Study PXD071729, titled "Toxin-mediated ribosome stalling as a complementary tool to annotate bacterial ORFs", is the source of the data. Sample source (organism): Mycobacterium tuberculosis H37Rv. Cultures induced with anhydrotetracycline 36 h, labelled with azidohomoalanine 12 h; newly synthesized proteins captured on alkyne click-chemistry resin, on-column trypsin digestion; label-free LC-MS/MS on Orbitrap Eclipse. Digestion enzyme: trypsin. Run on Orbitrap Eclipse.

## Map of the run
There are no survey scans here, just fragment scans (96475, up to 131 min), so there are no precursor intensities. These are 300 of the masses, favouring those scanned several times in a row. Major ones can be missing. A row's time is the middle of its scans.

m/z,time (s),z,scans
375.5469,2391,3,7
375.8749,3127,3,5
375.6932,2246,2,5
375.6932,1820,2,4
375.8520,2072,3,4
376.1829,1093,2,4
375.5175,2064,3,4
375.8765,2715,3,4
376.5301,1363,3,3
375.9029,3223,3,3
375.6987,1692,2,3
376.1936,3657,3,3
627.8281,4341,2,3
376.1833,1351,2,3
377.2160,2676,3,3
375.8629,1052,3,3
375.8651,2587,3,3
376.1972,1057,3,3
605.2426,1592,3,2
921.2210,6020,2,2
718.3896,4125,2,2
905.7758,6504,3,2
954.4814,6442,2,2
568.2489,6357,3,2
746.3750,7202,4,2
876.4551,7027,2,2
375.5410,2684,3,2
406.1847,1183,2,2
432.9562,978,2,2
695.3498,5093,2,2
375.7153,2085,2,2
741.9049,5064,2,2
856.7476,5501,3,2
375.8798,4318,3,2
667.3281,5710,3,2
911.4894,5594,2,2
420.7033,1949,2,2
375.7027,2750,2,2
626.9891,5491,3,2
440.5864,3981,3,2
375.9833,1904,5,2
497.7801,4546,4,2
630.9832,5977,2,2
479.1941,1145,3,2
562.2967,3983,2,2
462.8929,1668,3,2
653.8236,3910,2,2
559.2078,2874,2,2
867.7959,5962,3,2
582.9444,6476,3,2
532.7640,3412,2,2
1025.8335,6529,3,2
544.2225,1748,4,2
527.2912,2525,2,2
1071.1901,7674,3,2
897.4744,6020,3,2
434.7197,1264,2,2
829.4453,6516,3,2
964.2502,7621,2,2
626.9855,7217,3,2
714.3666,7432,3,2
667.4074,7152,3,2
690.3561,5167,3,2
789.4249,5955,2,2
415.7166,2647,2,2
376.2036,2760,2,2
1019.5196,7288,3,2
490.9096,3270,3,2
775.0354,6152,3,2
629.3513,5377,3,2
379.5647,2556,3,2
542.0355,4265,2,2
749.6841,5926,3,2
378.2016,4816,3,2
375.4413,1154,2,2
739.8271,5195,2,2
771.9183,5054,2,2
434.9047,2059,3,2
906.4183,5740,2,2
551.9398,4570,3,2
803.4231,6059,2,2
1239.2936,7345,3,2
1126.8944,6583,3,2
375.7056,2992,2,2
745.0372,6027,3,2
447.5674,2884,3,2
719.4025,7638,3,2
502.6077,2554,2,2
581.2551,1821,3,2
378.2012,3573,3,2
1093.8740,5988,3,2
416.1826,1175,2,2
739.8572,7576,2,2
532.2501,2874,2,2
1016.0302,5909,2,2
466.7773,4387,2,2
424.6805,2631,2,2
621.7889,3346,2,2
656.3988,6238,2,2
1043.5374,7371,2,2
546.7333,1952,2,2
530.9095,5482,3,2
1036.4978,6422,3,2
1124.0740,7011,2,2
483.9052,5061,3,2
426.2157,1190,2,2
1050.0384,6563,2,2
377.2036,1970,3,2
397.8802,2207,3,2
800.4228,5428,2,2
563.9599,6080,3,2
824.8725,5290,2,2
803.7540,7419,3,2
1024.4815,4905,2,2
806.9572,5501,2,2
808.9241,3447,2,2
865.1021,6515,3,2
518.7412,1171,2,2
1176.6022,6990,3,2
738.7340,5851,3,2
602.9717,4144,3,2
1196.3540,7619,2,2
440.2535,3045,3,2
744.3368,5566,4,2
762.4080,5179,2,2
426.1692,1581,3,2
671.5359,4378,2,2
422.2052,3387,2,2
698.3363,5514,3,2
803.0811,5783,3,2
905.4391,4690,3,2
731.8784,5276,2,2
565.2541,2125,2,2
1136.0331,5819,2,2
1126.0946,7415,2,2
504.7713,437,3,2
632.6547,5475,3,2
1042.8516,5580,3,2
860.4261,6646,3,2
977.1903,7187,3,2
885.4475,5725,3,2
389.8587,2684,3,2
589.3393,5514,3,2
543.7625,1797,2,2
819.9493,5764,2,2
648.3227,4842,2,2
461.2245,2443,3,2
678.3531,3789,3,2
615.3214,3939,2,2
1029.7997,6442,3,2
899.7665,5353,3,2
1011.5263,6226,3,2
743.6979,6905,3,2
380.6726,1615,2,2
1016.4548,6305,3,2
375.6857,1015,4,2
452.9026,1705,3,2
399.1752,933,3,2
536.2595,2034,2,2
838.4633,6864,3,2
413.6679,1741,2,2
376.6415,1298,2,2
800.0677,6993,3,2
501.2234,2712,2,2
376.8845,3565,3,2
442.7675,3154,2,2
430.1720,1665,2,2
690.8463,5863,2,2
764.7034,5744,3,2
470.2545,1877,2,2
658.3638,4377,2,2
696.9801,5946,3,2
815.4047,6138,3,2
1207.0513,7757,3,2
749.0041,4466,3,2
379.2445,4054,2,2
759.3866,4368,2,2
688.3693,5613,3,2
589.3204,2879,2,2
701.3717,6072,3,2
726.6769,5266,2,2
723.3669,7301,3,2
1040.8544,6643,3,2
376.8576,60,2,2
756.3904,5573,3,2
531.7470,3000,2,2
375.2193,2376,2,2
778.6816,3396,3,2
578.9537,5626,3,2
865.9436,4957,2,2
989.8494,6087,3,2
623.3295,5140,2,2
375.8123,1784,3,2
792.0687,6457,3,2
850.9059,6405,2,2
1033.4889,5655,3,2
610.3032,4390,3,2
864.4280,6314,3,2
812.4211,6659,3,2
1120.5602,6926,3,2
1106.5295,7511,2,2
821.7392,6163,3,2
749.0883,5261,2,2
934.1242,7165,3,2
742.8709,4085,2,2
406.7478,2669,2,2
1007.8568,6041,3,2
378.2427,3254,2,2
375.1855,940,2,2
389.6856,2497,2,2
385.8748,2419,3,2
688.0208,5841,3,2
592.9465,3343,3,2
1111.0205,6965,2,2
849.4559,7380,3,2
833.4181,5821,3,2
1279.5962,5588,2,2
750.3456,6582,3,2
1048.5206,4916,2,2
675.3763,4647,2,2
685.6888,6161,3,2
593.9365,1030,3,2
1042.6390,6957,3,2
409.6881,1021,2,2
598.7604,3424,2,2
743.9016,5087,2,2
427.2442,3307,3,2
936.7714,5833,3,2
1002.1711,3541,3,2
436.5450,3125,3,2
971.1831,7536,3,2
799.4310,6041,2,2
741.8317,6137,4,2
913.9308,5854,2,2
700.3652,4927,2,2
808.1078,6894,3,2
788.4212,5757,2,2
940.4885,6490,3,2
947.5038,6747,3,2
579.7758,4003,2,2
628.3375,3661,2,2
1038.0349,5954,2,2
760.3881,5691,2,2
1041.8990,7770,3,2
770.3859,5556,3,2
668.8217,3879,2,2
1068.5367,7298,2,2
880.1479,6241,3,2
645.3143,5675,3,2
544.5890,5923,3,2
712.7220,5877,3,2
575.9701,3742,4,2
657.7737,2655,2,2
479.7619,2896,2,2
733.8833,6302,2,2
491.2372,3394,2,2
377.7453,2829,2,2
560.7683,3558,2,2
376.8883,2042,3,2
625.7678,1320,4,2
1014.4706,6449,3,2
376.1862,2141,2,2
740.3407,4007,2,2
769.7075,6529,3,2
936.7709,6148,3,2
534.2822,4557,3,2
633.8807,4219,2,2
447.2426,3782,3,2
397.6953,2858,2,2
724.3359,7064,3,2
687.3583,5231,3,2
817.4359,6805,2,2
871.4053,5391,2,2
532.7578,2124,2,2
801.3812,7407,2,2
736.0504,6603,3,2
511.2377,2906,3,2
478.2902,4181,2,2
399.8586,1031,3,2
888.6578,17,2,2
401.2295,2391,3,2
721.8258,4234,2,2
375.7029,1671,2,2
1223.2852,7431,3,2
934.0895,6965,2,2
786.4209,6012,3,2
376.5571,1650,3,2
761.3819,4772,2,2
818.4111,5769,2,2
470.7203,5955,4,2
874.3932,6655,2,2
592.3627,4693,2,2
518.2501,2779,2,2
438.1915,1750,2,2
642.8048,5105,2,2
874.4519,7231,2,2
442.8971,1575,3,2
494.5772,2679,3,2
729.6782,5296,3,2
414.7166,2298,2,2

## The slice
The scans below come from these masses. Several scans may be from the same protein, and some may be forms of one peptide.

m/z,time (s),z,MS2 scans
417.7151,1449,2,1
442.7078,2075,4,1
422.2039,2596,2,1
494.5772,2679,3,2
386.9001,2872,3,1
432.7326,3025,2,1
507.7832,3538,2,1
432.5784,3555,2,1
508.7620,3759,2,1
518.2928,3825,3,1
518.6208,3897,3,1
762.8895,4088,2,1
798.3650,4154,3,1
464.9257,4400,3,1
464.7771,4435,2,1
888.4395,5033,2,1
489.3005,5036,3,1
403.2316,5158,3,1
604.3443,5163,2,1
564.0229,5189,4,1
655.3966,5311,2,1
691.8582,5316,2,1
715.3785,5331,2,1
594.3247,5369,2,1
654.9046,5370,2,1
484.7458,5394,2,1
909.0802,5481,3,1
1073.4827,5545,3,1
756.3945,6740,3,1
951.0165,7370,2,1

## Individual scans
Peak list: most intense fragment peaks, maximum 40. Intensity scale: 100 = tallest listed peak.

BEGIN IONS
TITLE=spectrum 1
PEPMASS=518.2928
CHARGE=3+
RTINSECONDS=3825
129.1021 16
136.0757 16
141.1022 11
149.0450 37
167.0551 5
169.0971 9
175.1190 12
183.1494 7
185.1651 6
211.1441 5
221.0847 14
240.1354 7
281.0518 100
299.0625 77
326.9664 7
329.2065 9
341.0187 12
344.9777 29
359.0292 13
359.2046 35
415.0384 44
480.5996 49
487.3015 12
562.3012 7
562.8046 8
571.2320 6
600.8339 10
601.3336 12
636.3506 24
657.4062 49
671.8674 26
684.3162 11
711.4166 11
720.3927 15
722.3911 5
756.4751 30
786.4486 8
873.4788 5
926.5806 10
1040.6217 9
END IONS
What each peak is:
y1: 175.1190
a2: 183.1494
b2: 211.1441
int. PAA: 240.1354
y6++: 329.2065
y3: 359.2046
y14+++: 480.5996
y4: 487.3015
int. PAAC[Carbamidomethyl]NG: 571.2320
y11++: 600.8339
y11++ isotope: 601.3336
y12++: 636.3506
y6: 657.4062
y13++: 671.8674
b7: 684.3162
y14++: 720.3927
y7: 756.4751
y9: 926.5806
y10: 1040.6217
ID: IPAAC[Carbamidomethyl]NGLVGLKPSR
Est. probability: 0.99
Alternatives: none found

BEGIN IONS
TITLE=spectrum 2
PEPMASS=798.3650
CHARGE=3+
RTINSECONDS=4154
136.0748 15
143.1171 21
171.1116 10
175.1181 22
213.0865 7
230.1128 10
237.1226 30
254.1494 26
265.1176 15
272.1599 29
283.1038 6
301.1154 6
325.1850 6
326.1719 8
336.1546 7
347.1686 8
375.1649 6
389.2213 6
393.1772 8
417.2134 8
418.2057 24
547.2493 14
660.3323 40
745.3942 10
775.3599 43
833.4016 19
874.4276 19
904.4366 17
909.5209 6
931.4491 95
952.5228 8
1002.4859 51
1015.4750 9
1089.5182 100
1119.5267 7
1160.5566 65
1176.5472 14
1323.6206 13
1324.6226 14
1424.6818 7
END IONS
What each peak is:
b3-H2O: 283.1038
b3: 301.1154
y7: 833.4016
y8: 904.4366
y9-NH3: 1015.4750
y10: 1119.5267
y11: 1176.5472
ID: QGDPLDTETM[Oxidation]LGSQASNDQLEK
Est. probability: 0.60
Alternatives: none found

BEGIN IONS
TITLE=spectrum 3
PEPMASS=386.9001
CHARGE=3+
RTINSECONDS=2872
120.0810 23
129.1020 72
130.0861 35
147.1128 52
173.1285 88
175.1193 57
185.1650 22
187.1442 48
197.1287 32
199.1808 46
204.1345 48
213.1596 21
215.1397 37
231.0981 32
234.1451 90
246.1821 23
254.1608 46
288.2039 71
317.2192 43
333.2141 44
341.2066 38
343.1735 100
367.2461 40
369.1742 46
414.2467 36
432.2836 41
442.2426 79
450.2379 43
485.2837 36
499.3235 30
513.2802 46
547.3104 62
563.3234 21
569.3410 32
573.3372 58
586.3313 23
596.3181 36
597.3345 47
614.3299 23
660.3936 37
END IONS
What each peak is:
y1-H2O: 129.1020
y1-NH3: 130.0861
y1: 147.1128
y2: 234.1451
y3: 333.2141
b3: 343.1735
a4: 414.2467
y4: 432.2836
b4: 442.2426
a5: 485.2837
b5: 513.2802
a6: 586.3313
b6-H2O: 596.3181
b6: 614.3299
ID: RGEVATLVVSK
Est. probability: 0.99
Alternatives: none found

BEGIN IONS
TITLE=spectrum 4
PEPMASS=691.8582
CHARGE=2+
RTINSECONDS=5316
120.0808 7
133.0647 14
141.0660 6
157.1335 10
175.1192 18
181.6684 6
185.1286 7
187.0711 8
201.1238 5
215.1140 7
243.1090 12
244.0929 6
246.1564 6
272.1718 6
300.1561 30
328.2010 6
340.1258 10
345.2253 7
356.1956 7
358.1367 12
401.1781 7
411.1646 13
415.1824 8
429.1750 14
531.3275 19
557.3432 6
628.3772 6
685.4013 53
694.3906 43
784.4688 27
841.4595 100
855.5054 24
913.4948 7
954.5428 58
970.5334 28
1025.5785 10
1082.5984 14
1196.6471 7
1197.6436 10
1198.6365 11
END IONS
What each peak is:
imm(F): 120.0808
y1: 175.1192
b2: 187.0711
int. GGGA: 243.1090
b3: 244.0929
y2: 246.1564
y3-NH3: 328.2010
b5-H2O: 340.1258
y3: 345.2253
b5: 358.1367
a6: 401.1781
b6-H2O: 411.1646
b6: 429.1750
y5: 531.3275
y6: 694.3906
y7: 841.4595
y8: 954.5428
y9: 1025.5785
y10: 1082.5984
y12: 1196.6471
y12 isotope: 1197.6436
y12 2nd isotope: 1198.6365
ID: ADGGGAIFYSVVAR
Est. probability: 0.99
Alternatives: none found
Likely interfering peptide: LADLDAVGAAITPR, charge 2, m/z 691.89; its peaks: b2 185.1286, y2 272.1718, b3 300.1561, y5 557.3432, y6 628.3772, y7 685.4013, y8 784.4688, y9 855.5054, y10 970.5334

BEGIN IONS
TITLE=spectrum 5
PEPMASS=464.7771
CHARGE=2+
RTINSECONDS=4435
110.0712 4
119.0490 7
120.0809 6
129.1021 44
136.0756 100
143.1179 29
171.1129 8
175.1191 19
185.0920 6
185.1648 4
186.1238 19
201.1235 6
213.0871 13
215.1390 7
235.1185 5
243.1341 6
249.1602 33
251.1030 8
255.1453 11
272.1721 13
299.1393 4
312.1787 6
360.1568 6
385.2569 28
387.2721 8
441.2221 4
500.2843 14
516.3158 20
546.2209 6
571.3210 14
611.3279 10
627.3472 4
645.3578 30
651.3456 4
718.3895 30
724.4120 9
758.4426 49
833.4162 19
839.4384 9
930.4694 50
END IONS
What each peak is:
a2: 143.1179
b2: 171.1129
y1: 175.1191
y3: 387.2721
y4: 516.3158
y5-H2O: 627.3472
y5: 645.3578
y6: 758.4426
ID: AVLEEVLR
Est. probability: 0.99
Alternatives: none found
Likely interfering peptide: YIGKPDFADLPR, charge 3, m/z 464.58; its peaks: y2 272.1721, y3 385.2569, y4 500.2843, y5 571.3210, y6 718.3895, y7 833.4162, y8 930.4694

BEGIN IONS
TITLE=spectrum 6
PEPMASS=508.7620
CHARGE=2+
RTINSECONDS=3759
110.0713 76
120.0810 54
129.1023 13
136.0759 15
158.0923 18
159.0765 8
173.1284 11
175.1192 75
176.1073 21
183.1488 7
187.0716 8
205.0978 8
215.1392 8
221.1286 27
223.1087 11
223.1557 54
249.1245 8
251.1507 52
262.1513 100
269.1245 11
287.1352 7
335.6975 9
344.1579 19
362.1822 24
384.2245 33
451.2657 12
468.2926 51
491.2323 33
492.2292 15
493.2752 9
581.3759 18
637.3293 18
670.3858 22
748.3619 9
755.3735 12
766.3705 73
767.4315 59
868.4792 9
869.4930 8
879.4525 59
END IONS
What each peak is:
imm(H): 110.0713
imm(F): 120.0810
y1-NH3: 158.0923
y1: 175.1192
a2: 223.1557
b2: 251.1507
y2: 262.1513
b3-H2O: 362.1822
b4: 493.2752
y5: 637.3293
y6-H2O: 748.3619
b6: 755.3735
y6: 766.3705
y7: 879.4525
ID: HLELFDSR
Est. probability: 0.99
Alternatives: none found

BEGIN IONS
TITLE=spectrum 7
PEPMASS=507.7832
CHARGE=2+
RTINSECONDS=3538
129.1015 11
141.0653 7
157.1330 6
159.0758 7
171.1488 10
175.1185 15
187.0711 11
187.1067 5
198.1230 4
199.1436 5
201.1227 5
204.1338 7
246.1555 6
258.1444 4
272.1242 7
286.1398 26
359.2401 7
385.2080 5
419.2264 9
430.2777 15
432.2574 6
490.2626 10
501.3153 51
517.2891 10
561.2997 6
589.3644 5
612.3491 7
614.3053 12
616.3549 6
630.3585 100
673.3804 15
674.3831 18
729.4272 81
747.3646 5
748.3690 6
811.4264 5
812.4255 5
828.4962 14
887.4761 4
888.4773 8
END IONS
What each peak is:
a2: 159.0758
int. VV-CO: 171.1488
y1: 175.1185
b2: 187.0711
int. VV: 199.1436
y2: 246.1555
a3: 258.1444
int. EAA: 272.1242
b3: 286.1398
y3: 359.2401
b4: 385.2080
y4: 430.2777
y5: 501.3153
y6-H2O: 612.3491
y6: 630.3585
y7: 729.4272
y8: 828.4962
ID: ADVVEAAIAR
Est. probability: 0.99
Alternatives: none found
Likely interfering peptide: RVGFGVGVDAAAGSAGK, charge 3, m/z 506.94; its peaks: y2 204.1338, y5 419.2264, y6 490.2626, b5 517.2891, y7 561.2997, b6 616.3549, b7 673.3804, y9 747.3646, b9 887.4761

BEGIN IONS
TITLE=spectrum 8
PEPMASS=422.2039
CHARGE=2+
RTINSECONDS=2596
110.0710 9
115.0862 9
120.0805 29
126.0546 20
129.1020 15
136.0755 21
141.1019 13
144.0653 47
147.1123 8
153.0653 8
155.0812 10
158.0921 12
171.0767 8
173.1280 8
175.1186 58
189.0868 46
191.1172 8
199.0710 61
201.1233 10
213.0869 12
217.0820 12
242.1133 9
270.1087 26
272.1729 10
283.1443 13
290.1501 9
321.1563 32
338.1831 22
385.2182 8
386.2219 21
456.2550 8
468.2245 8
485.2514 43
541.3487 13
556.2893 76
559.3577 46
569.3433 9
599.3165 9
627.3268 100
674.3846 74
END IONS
What each peak is:
imm(F): 120.0805
imm(Y): 136.0755
y1-NH3: 158.0921
y1: 175.1186
a2: 189.0868
b2-H2O: 199.0710
b2: 217.0820
b3-H2O: 270.1087
int. AAF: 290.1501
y2-NH3: 321.1563
y2: 338.1831
y3-NH3: 468.2245
y3: 485.2514
y4: 556.2893
y5: 627.3268
ID: DTAAFYR
Est. probability: 0.99
Alternatives: none found

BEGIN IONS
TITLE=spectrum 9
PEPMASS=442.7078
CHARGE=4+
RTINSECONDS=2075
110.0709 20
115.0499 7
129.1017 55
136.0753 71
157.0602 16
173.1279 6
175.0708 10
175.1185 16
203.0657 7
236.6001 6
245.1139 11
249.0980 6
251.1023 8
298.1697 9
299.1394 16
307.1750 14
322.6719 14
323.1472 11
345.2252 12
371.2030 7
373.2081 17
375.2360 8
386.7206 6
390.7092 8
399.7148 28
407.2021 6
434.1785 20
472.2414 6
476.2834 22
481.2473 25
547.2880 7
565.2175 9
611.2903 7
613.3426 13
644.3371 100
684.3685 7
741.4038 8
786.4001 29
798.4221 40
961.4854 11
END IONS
What each peak is:
imm(H): 110.0709
y1-H2O: 129.1017
imm(Y): 136.0753
y6++: 407.2021
b4-H2O: 434.1785
b5-H2O: 565.2175
ID: EGHQMMLQHYQHTK
Est. probability: 0.60
Alternatives: none found
Likely interfering peptide: SDYYGGAHTTVR, charge 3, m/z 442.87; its peaks: y1 175.1185, b2 203.0657, y3 375.2360, y4 476.2834, y5 613.3426, y7 741.4038, y8 798.4221, y9 961.4854

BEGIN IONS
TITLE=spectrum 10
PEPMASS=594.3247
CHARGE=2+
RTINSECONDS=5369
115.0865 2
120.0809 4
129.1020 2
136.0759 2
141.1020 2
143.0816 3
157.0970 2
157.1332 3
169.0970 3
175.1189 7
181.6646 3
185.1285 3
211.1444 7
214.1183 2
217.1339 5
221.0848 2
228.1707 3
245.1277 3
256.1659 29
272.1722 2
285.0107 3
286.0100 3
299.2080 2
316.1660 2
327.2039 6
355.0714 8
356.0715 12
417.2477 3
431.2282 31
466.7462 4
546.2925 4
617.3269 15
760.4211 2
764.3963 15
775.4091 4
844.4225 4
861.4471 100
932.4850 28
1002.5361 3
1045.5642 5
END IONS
What each peak is:
a2: 115.0865
imm(F): 120.0809
int. AP-CO: 141.1020
b2: 143.0816
int. AI-CO: 157.1332
int. AP: 169.0970
y1: 175.1189
int. AI: 185.1285
int. PF-CO: 217.1339
a3: 228.1707
int. PF: 245.1277
b3: 256.1659
a4: 299.2080
int. APF: 316.1660
b4: 327.2039
y3: 417.2477
y7++: 431.2282
y8++: 466.7462
y4: 546.2925
y5: 617.3269
y6: 764.3963
y7-NH3: 844.4225
y7: 861.4471
y8: 932.4850
y9: 1045.5642
ID: AAIAPFAELER
Est. probability: 0.99
Alternatives: none found

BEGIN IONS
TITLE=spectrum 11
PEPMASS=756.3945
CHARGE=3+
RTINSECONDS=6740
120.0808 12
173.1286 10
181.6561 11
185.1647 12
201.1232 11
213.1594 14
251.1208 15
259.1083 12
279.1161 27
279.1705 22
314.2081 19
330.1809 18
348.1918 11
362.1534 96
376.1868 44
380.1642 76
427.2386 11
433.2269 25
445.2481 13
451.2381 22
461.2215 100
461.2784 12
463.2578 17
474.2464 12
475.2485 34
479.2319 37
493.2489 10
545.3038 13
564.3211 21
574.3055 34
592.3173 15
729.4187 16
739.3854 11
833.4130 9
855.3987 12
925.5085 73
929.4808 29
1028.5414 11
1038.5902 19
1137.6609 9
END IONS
What each peak is:
imm(F): 120.0808
y5: 545.3038
y11++: 564.3211
y7: 729.4187
b8: 855.3987
ID: VHAFVDDALGDLDAVALADAIR
Est. probability: 0.60
Alternatives: none found

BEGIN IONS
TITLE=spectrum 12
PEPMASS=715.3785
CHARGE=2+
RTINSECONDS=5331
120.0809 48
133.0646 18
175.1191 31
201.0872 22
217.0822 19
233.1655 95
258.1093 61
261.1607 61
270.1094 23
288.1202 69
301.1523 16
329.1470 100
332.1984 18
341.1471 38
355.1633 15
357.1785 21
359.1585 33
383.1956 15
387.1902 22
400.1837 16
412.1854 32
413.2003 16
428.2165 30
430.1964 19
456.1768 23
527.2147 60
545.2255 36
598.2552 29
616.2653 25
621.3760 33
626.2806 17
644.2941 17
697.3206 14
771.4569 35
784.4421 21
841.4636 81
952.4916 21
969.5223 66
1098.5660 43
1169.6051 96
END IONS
What each peak is:
imm(F): 120.0809
y1: 175.1191
int. AE: 201.0872
a2: 233.1655
int. EQ: 258.1093
b2: 261.1607
int. AEQ: 329.1470
b3: 332.1984
y5: 621.3760
y6: 784.4421
y7: 841.4636
y8-NH3: 952.4916
y8: 969.5223
y9: 1098.5660
y10: 1169.6051
ID: FLAEQGYGYIIR
Est. probability: 0.99
Alternatives: none found

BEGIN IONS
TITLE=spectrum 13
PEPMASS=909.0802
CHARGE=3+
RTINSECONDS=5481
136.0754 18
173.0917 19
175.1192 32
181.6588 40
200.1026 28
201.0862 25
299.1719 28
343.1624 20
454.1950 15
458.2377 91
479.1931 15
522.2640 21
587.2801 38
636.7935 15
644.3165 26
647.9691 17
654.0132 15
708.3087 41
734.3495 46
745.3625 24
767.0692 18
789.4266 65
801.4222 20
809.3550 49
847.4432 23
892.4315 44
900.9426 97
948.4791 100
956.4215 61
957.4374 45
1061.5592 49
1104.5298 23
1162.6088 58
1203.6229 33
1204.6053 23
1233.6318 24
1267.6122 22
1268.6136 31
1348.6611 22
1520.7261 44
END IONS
What each peak is:
imm(Y): 136.0754
a2: 173.0917
y1: 175.1192
b2: 201.0862
y6: 708.3087
y7-CH4SO: 745.3625
y7: 809.3550
y8-CH4SO: 892.4315
y8: 956.4215
y11: 1267.6122
y11 isotope: 1268.6136
ID: AELGGDLSGGYYM[Oxidation]QPTIFTGTNNM[Oxidation]R
Est. probability: 0.90
Alternatives: none found
Likely interfering peptide: QAVGDDATITLFEPADR, charge 2, m/z 909.95; its peaks: b2 200.1026, b3 299.1719, y4 458.2377, y5 587.2801, y6 734.3495, y8 948.4791, y9 1061.5592, y10 1162.6088, y14 1520.7261

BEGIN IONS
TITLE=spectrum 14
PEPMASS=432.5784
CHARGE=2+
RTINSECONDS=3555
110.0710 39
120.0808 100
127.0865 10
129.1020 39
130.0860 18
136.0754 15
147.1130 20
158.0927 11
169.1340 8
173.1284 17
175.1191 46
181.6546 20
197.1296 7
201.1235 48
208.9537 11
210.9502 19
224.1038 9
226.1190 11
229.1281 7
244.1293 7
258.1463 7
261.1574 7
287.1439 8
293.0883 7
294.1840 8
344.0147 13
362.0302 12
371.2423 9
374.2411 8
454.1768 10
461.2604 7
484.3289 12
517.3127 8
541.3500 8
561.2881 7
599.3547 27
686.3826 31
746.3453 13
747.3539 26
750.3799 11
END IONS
What each peak is: no ion series assigned
ID: unassigned

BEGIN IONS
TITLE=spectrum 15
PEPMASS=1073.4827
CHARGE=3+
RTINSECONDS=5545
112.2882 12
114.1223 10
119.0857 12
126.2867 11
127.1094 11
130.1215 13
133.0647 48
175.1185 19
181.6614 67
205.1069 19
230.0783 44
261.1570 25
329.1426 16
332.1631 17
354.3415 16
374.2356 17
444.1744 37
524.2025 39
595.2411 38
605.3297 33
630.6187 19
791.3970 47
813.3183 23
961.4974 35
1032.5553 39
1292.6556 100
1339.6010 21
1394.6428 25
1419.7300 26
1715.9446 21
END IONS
What each peak is:
y1: 175.1185
b2: 230.0783
b3: 329.1426
int. PYA: 332.1631
b4: 444.1744
y5: 605.3297
y7: 791.3970
y9: 961.4974
y12: 1292.6556
ID: DNVDVAGQPSM[Oxidation]HGTDAWEPYAAVADSEITR
Est. probability: 0.90
Alternatives: none found

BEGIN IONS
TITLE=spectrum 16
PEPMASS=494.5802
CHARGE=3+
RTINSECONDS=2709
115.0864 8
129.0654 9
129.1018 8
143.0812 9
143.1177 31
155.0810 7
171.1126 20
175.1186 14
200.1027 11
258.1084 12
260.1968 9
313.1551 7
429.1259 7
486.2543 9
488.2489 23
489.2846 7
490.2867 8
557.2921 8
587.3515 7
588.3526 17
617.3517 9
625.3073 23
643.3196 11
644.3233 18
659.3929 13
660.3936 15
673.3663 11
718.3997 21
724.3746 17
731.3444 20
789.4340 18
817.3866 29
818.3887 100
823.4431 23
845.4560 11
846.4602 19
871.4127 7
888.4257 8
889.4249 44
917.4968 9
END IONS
What each peak is:
y1: 175.1186
y5++: 313.1551
y4: 488.2489
y5: 625.3073
y6: 724.3746
y7: 823.4431
ID: IDDDTVVVHPSER
Est. probability: 0.90
Alternatives: none found
Likely interfering peptide: AGAATEVELK, charge 2, m/z 494.77; its peaks: b2 129.0654, b3 200.1027, y2 260.1968, y5 617.3517, y6 718.3997, y7 789.4340, y9 917.4968

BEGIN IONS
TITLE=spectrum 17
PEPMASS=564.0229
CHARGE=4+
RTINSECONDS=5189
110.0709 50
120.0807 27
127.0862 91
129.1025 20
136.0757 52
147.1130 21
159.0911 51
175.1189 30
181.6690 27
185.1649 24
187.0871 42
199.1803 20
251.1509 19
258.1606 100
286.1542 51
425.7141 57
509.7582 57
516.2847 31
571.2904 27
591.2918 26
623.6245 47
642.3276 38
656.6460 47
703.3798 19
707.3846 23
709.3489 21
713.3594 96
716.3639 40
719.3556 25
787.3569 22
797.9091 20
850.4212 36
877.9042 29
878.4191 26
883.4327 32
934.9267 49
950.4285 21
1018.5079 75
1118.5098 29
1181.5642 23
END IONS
What each peak is:
imm(H): 110.0709
imm(F): 120.0807
y1-H2O: 129.1025
imm(Y): 136.0757
y1: 147.1130
imm(W): 159.0911
int. HL: 251.1509
a2: 258.1606
b2: 286.1542
y8++: 425.7141
y10++: 509.7582
y5: 571.2904
y11++: 591.2918
y16+++: 623.6245
y6: 642.3276
y17+++: 656.6460
y7: 713.3594
y13++: 716.3639
y14++: 797.9091
y8: 850.4212
y15++: 877.9042
y16++: 934.9267
y10: 1018.5079
y11: 1181.5642
ID: VWVNC[Carbamidomethyl]YHLYPAHAAFGGYK
Est. probability: 0.99
Alternatives: none found

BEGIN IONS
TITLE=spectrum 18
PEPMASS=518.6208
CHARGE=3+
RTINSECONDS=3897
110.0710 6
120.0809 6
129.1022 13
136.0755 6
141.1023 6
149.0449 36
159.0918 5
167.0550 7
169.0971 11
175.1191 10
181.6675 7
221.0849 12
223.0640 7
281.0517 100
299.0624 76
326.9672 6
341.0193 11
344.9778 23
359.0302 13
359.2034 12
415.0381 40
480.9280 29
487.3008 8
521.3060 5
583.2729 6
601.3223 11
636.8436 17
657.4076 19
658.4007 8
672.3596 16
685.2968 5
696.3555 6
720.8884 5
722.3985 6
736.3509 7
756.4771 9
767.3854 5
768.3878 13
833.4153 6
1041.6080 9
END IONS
Against scan 1, the neutral mass is about 0.98 Da heavier. Shared peaks include scan 1's y1, y3, y4, y6 and y7. Shifted by that mass, divided by the ion's charge: that scan's b7 to 685.2968, y10 to 1041.6080, y11++ to 601.3223, y12++ to 636.8436, y13++ to 672.3596.
What each peak is:
y1: 175.1191
y3: 359.2034
y14+++: 480.9280
y4: 487.3008
y10++: 521.3060
y11++: 601.3223
y12++: 636.8436
y6: 657.4076
y13++: 672.3596
b7: 685.2968
y14++: 720.8884
y7: 756.4771
y10: 1041.6080
ID: IPAAC[Carbamidomethyl]N[Deamidated]GLVGLKPSR
Est. probability: 0.95
Alternatives: none found

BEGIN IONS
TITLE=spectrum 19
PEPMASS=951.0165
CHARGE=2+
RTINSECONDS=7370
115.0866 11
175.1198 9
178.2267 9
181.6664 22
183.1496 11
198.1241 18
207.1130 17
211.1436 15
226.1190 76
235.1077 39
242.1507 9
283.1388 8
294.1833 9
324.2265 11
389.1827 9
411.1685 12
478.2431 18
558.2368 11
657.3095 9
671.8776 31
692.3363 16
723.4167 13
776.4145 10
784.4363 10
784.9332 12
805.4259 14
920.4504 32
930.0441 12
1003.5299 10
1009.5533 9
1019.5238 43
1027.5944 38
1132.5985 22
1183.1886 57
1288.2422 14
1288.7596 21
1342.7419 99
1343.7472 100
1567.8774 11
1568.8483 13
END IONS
What each peak is:
y1: 175.1198
a2: 207.1130
b2: 235.1077
int. PLL: 324.2265
y4: 478.2431
y12++: 671.8776
y6: 692.3363
y14++: 784.4363
y14++ isotope: 784.9332
y7: 805.4259
y8: 920.4504
y9: 1019.5238
y10: 1132.5985
y12: 1342.7419
y12 isotope: 1343.7472
y14: 1567.8774
ID: YAVPQPLLVDIVDTMAR
Est. probability: 0.99
Alternatives: none found

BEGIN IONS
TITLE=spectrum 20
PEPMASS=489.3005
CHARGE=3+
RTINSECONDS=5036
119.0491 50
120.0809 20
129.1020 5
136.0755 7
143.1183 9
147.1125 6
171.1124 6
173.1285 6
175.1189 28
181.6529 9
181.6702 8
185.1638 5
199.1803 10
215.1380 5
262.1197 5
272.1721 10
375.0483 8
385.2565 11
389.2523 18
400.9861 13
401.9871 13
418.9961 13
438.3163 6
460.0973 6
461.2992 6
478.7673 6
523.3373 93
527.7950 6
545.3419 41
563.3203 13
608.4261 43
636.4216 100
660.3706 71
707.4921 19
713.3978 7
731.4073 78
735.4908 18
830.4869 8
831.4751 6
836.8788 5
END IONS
What each peak is:
int. GI-CO: 143.1183
int. GI: 171.1124
y1: 175.1189
int. LT: 215.1380
y3: 389.2523
b5: 523.3373
y5: 545.3419
a6: 608.4261
b6: 636.4216
y6: 660.3706
a7: 707.4921
y7-H2O: 713.3978
y7: 731.4073
b7: 735.4908
ID: RLPVGIVAN[Deamidated]GVLTR
Est. probability: 0.99
Alternatives: none found

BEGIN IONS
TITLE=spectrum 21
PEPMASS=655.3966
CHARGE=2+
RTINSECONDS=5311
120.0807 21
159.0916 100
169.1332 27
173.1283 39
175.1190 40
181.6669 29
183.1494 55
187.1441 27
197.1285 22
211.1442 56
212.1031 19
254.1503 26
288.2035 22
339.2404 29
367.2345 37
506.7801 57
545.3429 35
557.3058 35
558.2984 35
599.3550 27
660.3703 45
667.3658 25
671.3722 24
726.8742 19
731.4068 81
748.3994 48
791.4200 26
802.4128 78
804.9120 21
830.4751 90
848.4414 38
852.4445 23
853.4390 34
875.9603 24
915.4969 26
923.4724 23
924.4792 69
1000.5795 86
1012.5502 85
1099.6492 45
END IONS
Against scan 20, this peptide measures about 156.10 Da lighter. The peaks in common include scan 20's y1, y5, y6 and y7. Shifted by that mass: that scan's b5 to 367.2345 (b4 here).
What each peak is:
y1: 175.1190
a2: 183.1494
b2: 211.1442
int. PVG: 254.1503
a4: 339.2404
b4: 367.2345
y5: 545.3429
y6: 660.3703
y7: 731.4068
y8: 830.4751
y10: 1000.5795
y11: 1099.6492
ID: LPVGIVAN[Deamidated]GVLTR
Est. probability: 0.99
Alternatives: none found

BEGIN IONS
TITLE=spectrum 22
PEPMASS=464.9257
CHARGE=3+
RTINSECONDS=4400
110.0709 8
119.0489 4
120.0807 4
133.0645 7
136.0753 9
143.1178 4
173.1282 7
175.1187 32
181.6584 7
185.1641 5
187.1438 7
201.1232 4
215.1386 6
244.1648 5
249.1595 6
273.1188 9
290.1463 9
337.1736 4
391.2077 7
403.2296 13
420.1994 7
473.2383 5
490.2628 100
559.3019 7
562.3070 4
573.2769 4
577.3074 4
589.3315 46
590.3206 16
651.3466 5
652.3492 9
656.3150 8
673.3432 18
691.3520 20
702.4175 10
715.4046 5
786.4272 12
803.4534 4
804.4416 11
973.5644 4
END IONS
What each peak is:
imm(H): 110.0709
int. SL-CO: 173.1282
y1: 175.1187
int. LT-CO: 187.1438
int. SL: 201.1232
int. LT: 215.1386
y2-NH3: 273.1188
y2: 290.1463
b7-H2O++: 337.1736
y3: 403.2296
b4: 420.1994
y4-NH3: 473.2383
y4: 490.2628
b6-NH3: 573.2769
int. PAHGLT: 577.3074
y5: 589.3315
b7-H2O: 673.3432
b7: 691.3520
y6: 702.4175
b8-H2O: 786.4272
y7: 803.4534
b8: 804.4416
y9: 973.5644
ID: NPAHGLTLVSLDR
Est. probability: 0.99
Alternatives: none found

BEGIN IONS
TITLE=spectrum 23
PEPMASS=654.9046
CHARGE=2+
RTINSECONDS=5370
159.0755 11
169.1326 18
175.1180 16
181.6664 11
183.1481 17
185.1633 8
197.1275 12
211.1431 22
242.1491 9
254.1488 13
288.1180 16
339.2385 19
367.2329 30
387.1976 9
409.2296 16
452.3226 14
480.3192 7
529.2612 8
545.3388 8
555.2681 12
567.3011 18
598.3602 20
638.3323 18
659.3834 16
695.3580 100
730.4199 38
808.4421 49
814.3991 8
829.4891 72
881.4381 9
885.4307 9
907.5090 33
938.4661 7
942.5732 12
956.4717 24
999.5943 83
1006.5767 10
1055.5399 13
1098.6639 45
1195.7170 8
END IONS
Relative to scan 21, this peptide measures about 0.98 Da lighter. Recurring here: that scan's b2, b4, y1 and y5. Shifted by that mass: that scan's y6 to 659.3834, y7 to 730.4199, y8 to 829.4891, y10 to 999.5943, y11 to 1098.6639.
What each peak is:
int. PV-CO: 169.1326
y1: 175.1180
a2: 183.1481
int. PV: 197.1275
b2: 211.1431
int. PVG: 254.1488
a4: 339.2385
b4: 367.2329
a5: 452.3226
b5: 480.3192
y5: 545.3388
y12++: 598.3602
y6: 659.3834
y7: 730.4199
y8: 829.4891
y9: 942.5732
y10: 999.5943
y11: 1098.6639
y12: 1195.7170
ID: LPVGIVANGVLTR
Est. probability: 0.99
Alternatives: none found
Likely interfering peptide: TGELQIGDAAVVIGASAPHR, charge 3, m/z 654.69; its peaks: b2 159.0755, b3 288.1180, y3 409.2296, b5 529.2612, y5 567.3011, y6 638.3323, y7 695.3580, y8 808.4421, b8 814.3991, b9 885.4307, y9 907.5090, b10 956.4717, y10 1006.5767, b11 1055.5399

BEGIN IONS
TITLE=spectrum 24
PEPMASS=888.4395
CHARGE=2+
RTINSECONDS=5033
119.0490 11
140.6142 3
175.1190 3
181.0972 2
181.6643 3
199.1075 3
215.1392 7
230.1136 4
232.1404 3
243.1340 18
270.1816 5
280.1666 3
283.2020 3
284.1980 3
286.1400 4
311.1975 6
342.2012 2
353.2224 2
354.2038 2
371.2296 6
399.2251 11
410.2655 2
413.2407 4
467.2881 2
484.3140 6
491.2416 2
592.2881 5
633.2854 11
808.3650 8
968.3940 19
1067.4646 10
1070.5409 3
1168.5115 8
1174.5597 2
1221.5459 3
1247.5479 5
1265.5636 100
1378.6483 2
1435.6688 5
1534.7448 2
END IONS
What each peak is:
y1: 175.1190
b2: 230.1136
y5-NH3: 592.2881
y10: 1070.5409
ID: TQLSEFGFSAVAEHPR
Est. probability: 0.60
Alternatives: none found
Likely interfering peptide: IEVGLPTVC[Carbamidomethyl]SETC[Carbamidomethyl]VGR, charge 2, m/z 888.94; its peaks: y2 232.1404, b2 243.1340, b3 342.2012, b4 399.2251, y4 491.2416, y7 808.3650, y8 968.3940, y9 1067.4646, y10 1168.5115, y11 1265.5636, y12 1378.6483, y13 1435.6688, y14 1534.7448

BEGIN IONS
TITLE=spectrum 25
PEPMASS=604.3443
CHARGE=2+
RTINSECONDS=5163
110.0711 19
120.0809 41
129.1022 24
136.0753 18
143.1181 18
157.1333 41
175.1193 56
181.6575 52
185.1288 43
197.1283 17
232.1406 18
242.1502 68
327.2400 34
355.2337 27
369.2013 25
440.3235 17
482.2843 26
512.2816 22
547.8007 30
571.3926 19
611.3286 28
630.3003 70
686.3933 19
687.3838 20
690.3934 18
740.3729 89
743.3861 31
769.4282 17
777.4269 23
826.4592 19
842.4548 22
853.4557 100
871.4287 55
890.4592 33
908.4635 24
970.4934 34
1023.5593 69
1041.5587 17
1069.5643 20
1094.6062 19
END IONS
What each peak is:
imm(H): 110.0711
a2: 157.1333
y1: 175.1193
b2: 185.1288
b3: 242.1502
a4: 327.2400
b4: 355.2337
y3: 369.2013
y4: 482.2843
y9++: 512.2816
y10++: 547.8007
y5: 611.3286
y6: 740.3729
y7: 853.4557
y9: 1023.5593
y10: 1094.6062
ID: LAGLLEELGHR
Est. probability: 0.99
Alternatives: none found
Likely interfering peptide: RAVQTDAEVVLPWDGR, charge 3, m/z 604.65; its peaks: y2 232.1406, y5 630.3003, y6 743.3861, y7 842.4548, b8 871.4287, b9 970.4934, b10 1069.5643

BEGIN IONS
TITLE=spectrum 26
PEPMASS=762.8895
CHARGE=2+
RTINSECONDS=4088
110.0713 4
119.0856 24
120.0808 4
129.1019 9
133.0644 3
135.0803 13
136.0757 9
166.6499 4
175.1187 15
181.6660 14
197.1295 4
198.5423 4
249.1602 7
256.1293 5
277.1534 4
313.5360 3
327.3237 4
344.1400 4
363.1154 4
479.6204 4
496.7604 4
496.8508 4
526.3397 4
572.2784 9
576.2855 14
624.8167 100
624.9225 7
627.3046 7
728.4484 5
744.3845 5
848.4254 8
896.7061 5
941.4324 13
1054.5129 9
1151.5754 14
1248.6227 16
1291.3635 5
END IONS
What each peak is:
imm(Y): 136.0757
y1: 175.1187
a2: 249.1602
b2: 277.1534
y10++: 576.2855
y11++: 624.8167
y5: 627.3046
y8: 941.4324
y9: 1054.5129
y10: 1151.5754
y11: 1248.6227
ID: YLPPLGEQPEPER
Est. probability: 0.99
Alternatives: none found

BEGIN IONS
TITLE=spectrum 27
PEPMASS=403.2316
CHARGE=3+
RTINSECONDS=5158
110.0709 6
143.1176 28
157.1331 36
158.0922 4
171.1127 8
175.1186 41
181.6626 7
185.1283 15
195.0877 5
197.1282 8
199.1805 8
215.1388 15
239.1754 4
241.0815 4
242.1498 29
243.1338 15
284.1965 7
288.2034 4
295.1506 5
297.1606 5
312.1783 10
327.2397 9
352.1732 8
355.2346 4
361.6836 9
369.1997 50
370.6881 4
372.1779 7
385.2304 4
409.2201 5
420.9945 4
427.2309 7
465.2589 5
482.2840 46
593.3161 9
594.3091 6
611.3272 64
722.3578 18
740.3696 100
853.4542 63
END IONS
The same neutral mass as scan 25, in a different charge state and at about the same time. The peaks in common include scan 25's b3, b4, y1, y3, y4, y5, y6 and y7.
What each peak is:
imm(H): 110.0709
int. GL-CO: 143.1176
a2: 157.1331
y1-NH3: 158.0922
int. GL: 171.1127
y1: 175.1186
b2: 185.1283
int. GH: 195.0877
int. LE-CO: 215.1388
b3: 242.1498
int. LE: 243.1338
int. GLL: 284.1965
y2-NH3: 295.1506
y5-H2O++: 297.1606
y2: 312.1783
a4: 327.2397
y3-NH3: 352.1732
b4: 355.2346
y6-H2O++: 361.6836
y3: 369.1997
y6++: 370.6881
int. LEE: 372.1779
y7++: 427.2309
y4-NH3: 465.2589
y4: 482.2840
y5-H2O: 593.3161
y5: 611.3272
y6-H2O: 722.3578
y6: 740.3696
y7: 853.4542
ID: LAGLLEELGHR
Est. probability: 0.99
Alternatives: none found

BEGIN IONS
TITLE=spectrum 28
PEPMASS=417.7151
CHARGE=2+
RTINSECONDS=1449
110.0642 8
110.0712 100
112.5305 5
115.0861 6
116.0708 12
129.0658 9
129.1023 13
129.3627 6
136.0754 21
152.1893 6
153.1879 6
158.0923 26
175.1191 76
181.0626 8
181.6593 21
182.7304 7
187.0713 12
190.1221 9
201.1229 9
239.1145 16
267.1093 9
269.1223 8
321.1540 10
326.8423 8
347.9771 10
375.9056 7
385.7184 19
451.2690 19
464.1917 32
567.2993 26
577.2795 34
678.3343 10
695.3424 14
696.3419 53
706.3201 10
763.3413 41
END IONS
What each peak is: no ion series assigned
ID: no reliable match

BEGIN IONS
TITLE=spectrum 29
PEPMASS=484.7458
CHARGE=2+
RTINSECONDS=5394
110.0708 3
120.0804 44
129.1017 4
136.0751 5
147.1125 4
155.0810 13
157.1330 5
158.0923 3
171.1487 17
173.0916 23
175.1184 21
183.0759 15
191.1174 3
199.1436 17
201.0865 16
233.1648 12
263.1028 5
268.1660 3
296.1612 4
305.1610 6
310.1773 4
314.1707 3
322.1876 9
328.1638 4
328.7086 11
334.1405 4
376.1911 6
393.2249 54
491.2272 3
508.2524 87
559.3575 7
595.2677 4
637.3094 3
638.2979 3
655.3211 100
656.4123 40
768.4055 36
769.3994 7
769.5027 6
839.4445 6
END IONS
What each peak is:
imm(F): 120.0804
y1-NH3: 158.0923
a2: 173.0916
y1: 175.1184
b2-H2O: 183.0759
b2: 201.0865
int. FD: 263.1028
b3-H2O: 296.1612
y2-NH3: 305.1610
b3: 314.1707
y2: 322.1876
y5++: 328.1638
int. FDA: 334.1405
y3: 393.2249
y4-NH3: 491.2272
y4: 508.2524
y5-H2O: 637.3094
y5-NH3: 638.2979
y5: 655.3211
y6: 768.4055
y7: 839.4445
ID: EALFDAFR
Est. probability: 0.99
Alternatives: none found

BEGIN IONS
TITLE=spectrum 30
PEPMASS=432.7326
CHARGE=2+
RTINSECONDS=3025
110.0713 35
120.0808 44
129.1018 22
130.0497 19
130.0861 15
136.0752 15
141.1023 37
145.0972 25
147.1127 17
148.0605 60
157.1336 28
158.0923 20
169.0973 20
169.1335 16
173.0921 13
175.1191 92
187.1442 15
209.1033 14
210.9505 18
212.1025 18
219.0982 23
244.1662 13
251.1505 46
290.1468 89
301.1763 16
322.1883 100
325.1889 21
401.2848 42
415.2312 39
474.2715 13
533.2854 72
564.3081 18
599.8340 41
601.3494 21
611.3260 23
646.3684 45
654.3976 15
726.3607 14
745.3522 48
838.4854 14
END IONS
What each peak is:
imm(H): 110.0713
y1-H2O: 130.0497
y1: 148.0605
y2: 219.0982
b2: 251.1505
b3: 322.1883
int. PNI: 325.1889
b5: 533.2854
b6: 646.3684
ID: IHAPNIAE
Est. probability: 0.99
Alternatives: none found

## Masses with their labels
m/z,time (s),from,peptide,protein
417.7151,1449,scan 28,unknown,-
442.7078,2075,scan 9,EGHQMMLQHYQHTK (uncertain),"Rv0458, if the peptide is right"
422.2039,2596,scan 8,DTAAFYR,amiC
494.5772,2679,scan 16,IDDDTVVVHPSER,XPB
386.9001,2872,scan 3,RGEVATLVVSK,XPB
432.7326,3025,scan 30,IHAPNIAE,amiC
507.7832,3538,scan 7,ADVVEAAIAR,amiC
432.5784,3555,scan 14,unknown,-
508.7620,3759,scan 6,HLELFDSR,XPB
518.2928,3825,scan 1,IPAAC[Carbamidomethyl]NGLVGLKPSR,amiC
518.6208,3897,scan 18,IPAAC[Carbamidomethyl]N[Deamidated]GLVGLKPSR,amiC
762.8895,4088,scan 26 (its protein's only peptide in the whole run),YLPPLGEQPEPER,Rv0876c (rests on one peptide)
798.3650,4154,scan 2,QGDPLDTETM[Oxidation]LGSQASNDQLEK (uncertain),"Rv0458, if the peptide is right"
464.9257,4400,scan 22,NPAHGLTLVSLDR,XPB
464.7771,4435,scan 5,AVLEEVLR,XPB
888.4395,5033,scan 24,TQLSEFGFSAVAEHPR (uncertain),"amiC, if the peptide is right"
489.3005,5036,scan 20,RLPVGIVAN[Deamidated]GVLTR,amiC
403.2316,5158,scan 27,LAGLLEELGHR,amiC
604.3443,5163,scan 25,LAGLLEELGHR,amiC
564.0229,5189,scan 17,VWVNC[Carbamidomethyl]YHLYPAHAAFGGYK,Rv0458
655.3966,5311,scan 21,LPVGIVAN[Deamidated]GVLTR,amiC
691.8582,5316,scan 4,ADGGGAIFYSVVAR,XPB
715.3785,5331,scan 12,FLAEQGYGYIIR,XPB
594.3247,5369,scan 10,AAIAPFAELER,XPB
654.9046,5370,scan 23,LPVGIVANGVLTR,amiC
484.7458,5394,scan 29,EALFDAFR,XPB
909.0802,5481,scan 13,AELGGDLSGGYYM[Oxidation]QPTIFTGTNNM[Oxidation]R,Rv0458
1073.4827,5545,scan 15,DNVDVAGQPSM[Oxidation]HGTDAWEPYAAVADSEITR,amiC
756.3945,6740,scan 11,VHAFVDDALGDLDAVALADAIR (uncertain),"amiC, if the peptide is right"
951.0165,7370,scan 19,YAVPQPLLVDIVDTMAR,XPB

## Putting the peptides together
- Scans 1, 7, 8, 15, 18, 20, 21, 23, 25, 27 and 30: 8 peptides of Putative amidase AmiC (amiC, P9WQ95). These scans cover residues 32-41, 83-112, 184-198, 209-222, 226-232, 281-291 and 466-473 of its 473 residues. Scans 11 and 24 may belong here too.
- Scans 3, 4, 5, 6, 10, 12, 16, 19, 22 and 29: 10 peptides of DNA 3'-5' helicase XPB (XPB, O53873). These scans cover residues 28-38, 76-92, 101-121, 133-145, 283-290, 444-462, 501-514 and 528-539 of its 549 residues.
- Scans 13 and 17: 2 peptides of Probable aldehyde dehydrogenase (Rv0458, P9WNY1). These scans cover residues 374-398 and 455-473 of its 507 residues. Scans 2 and 9 may belong here too.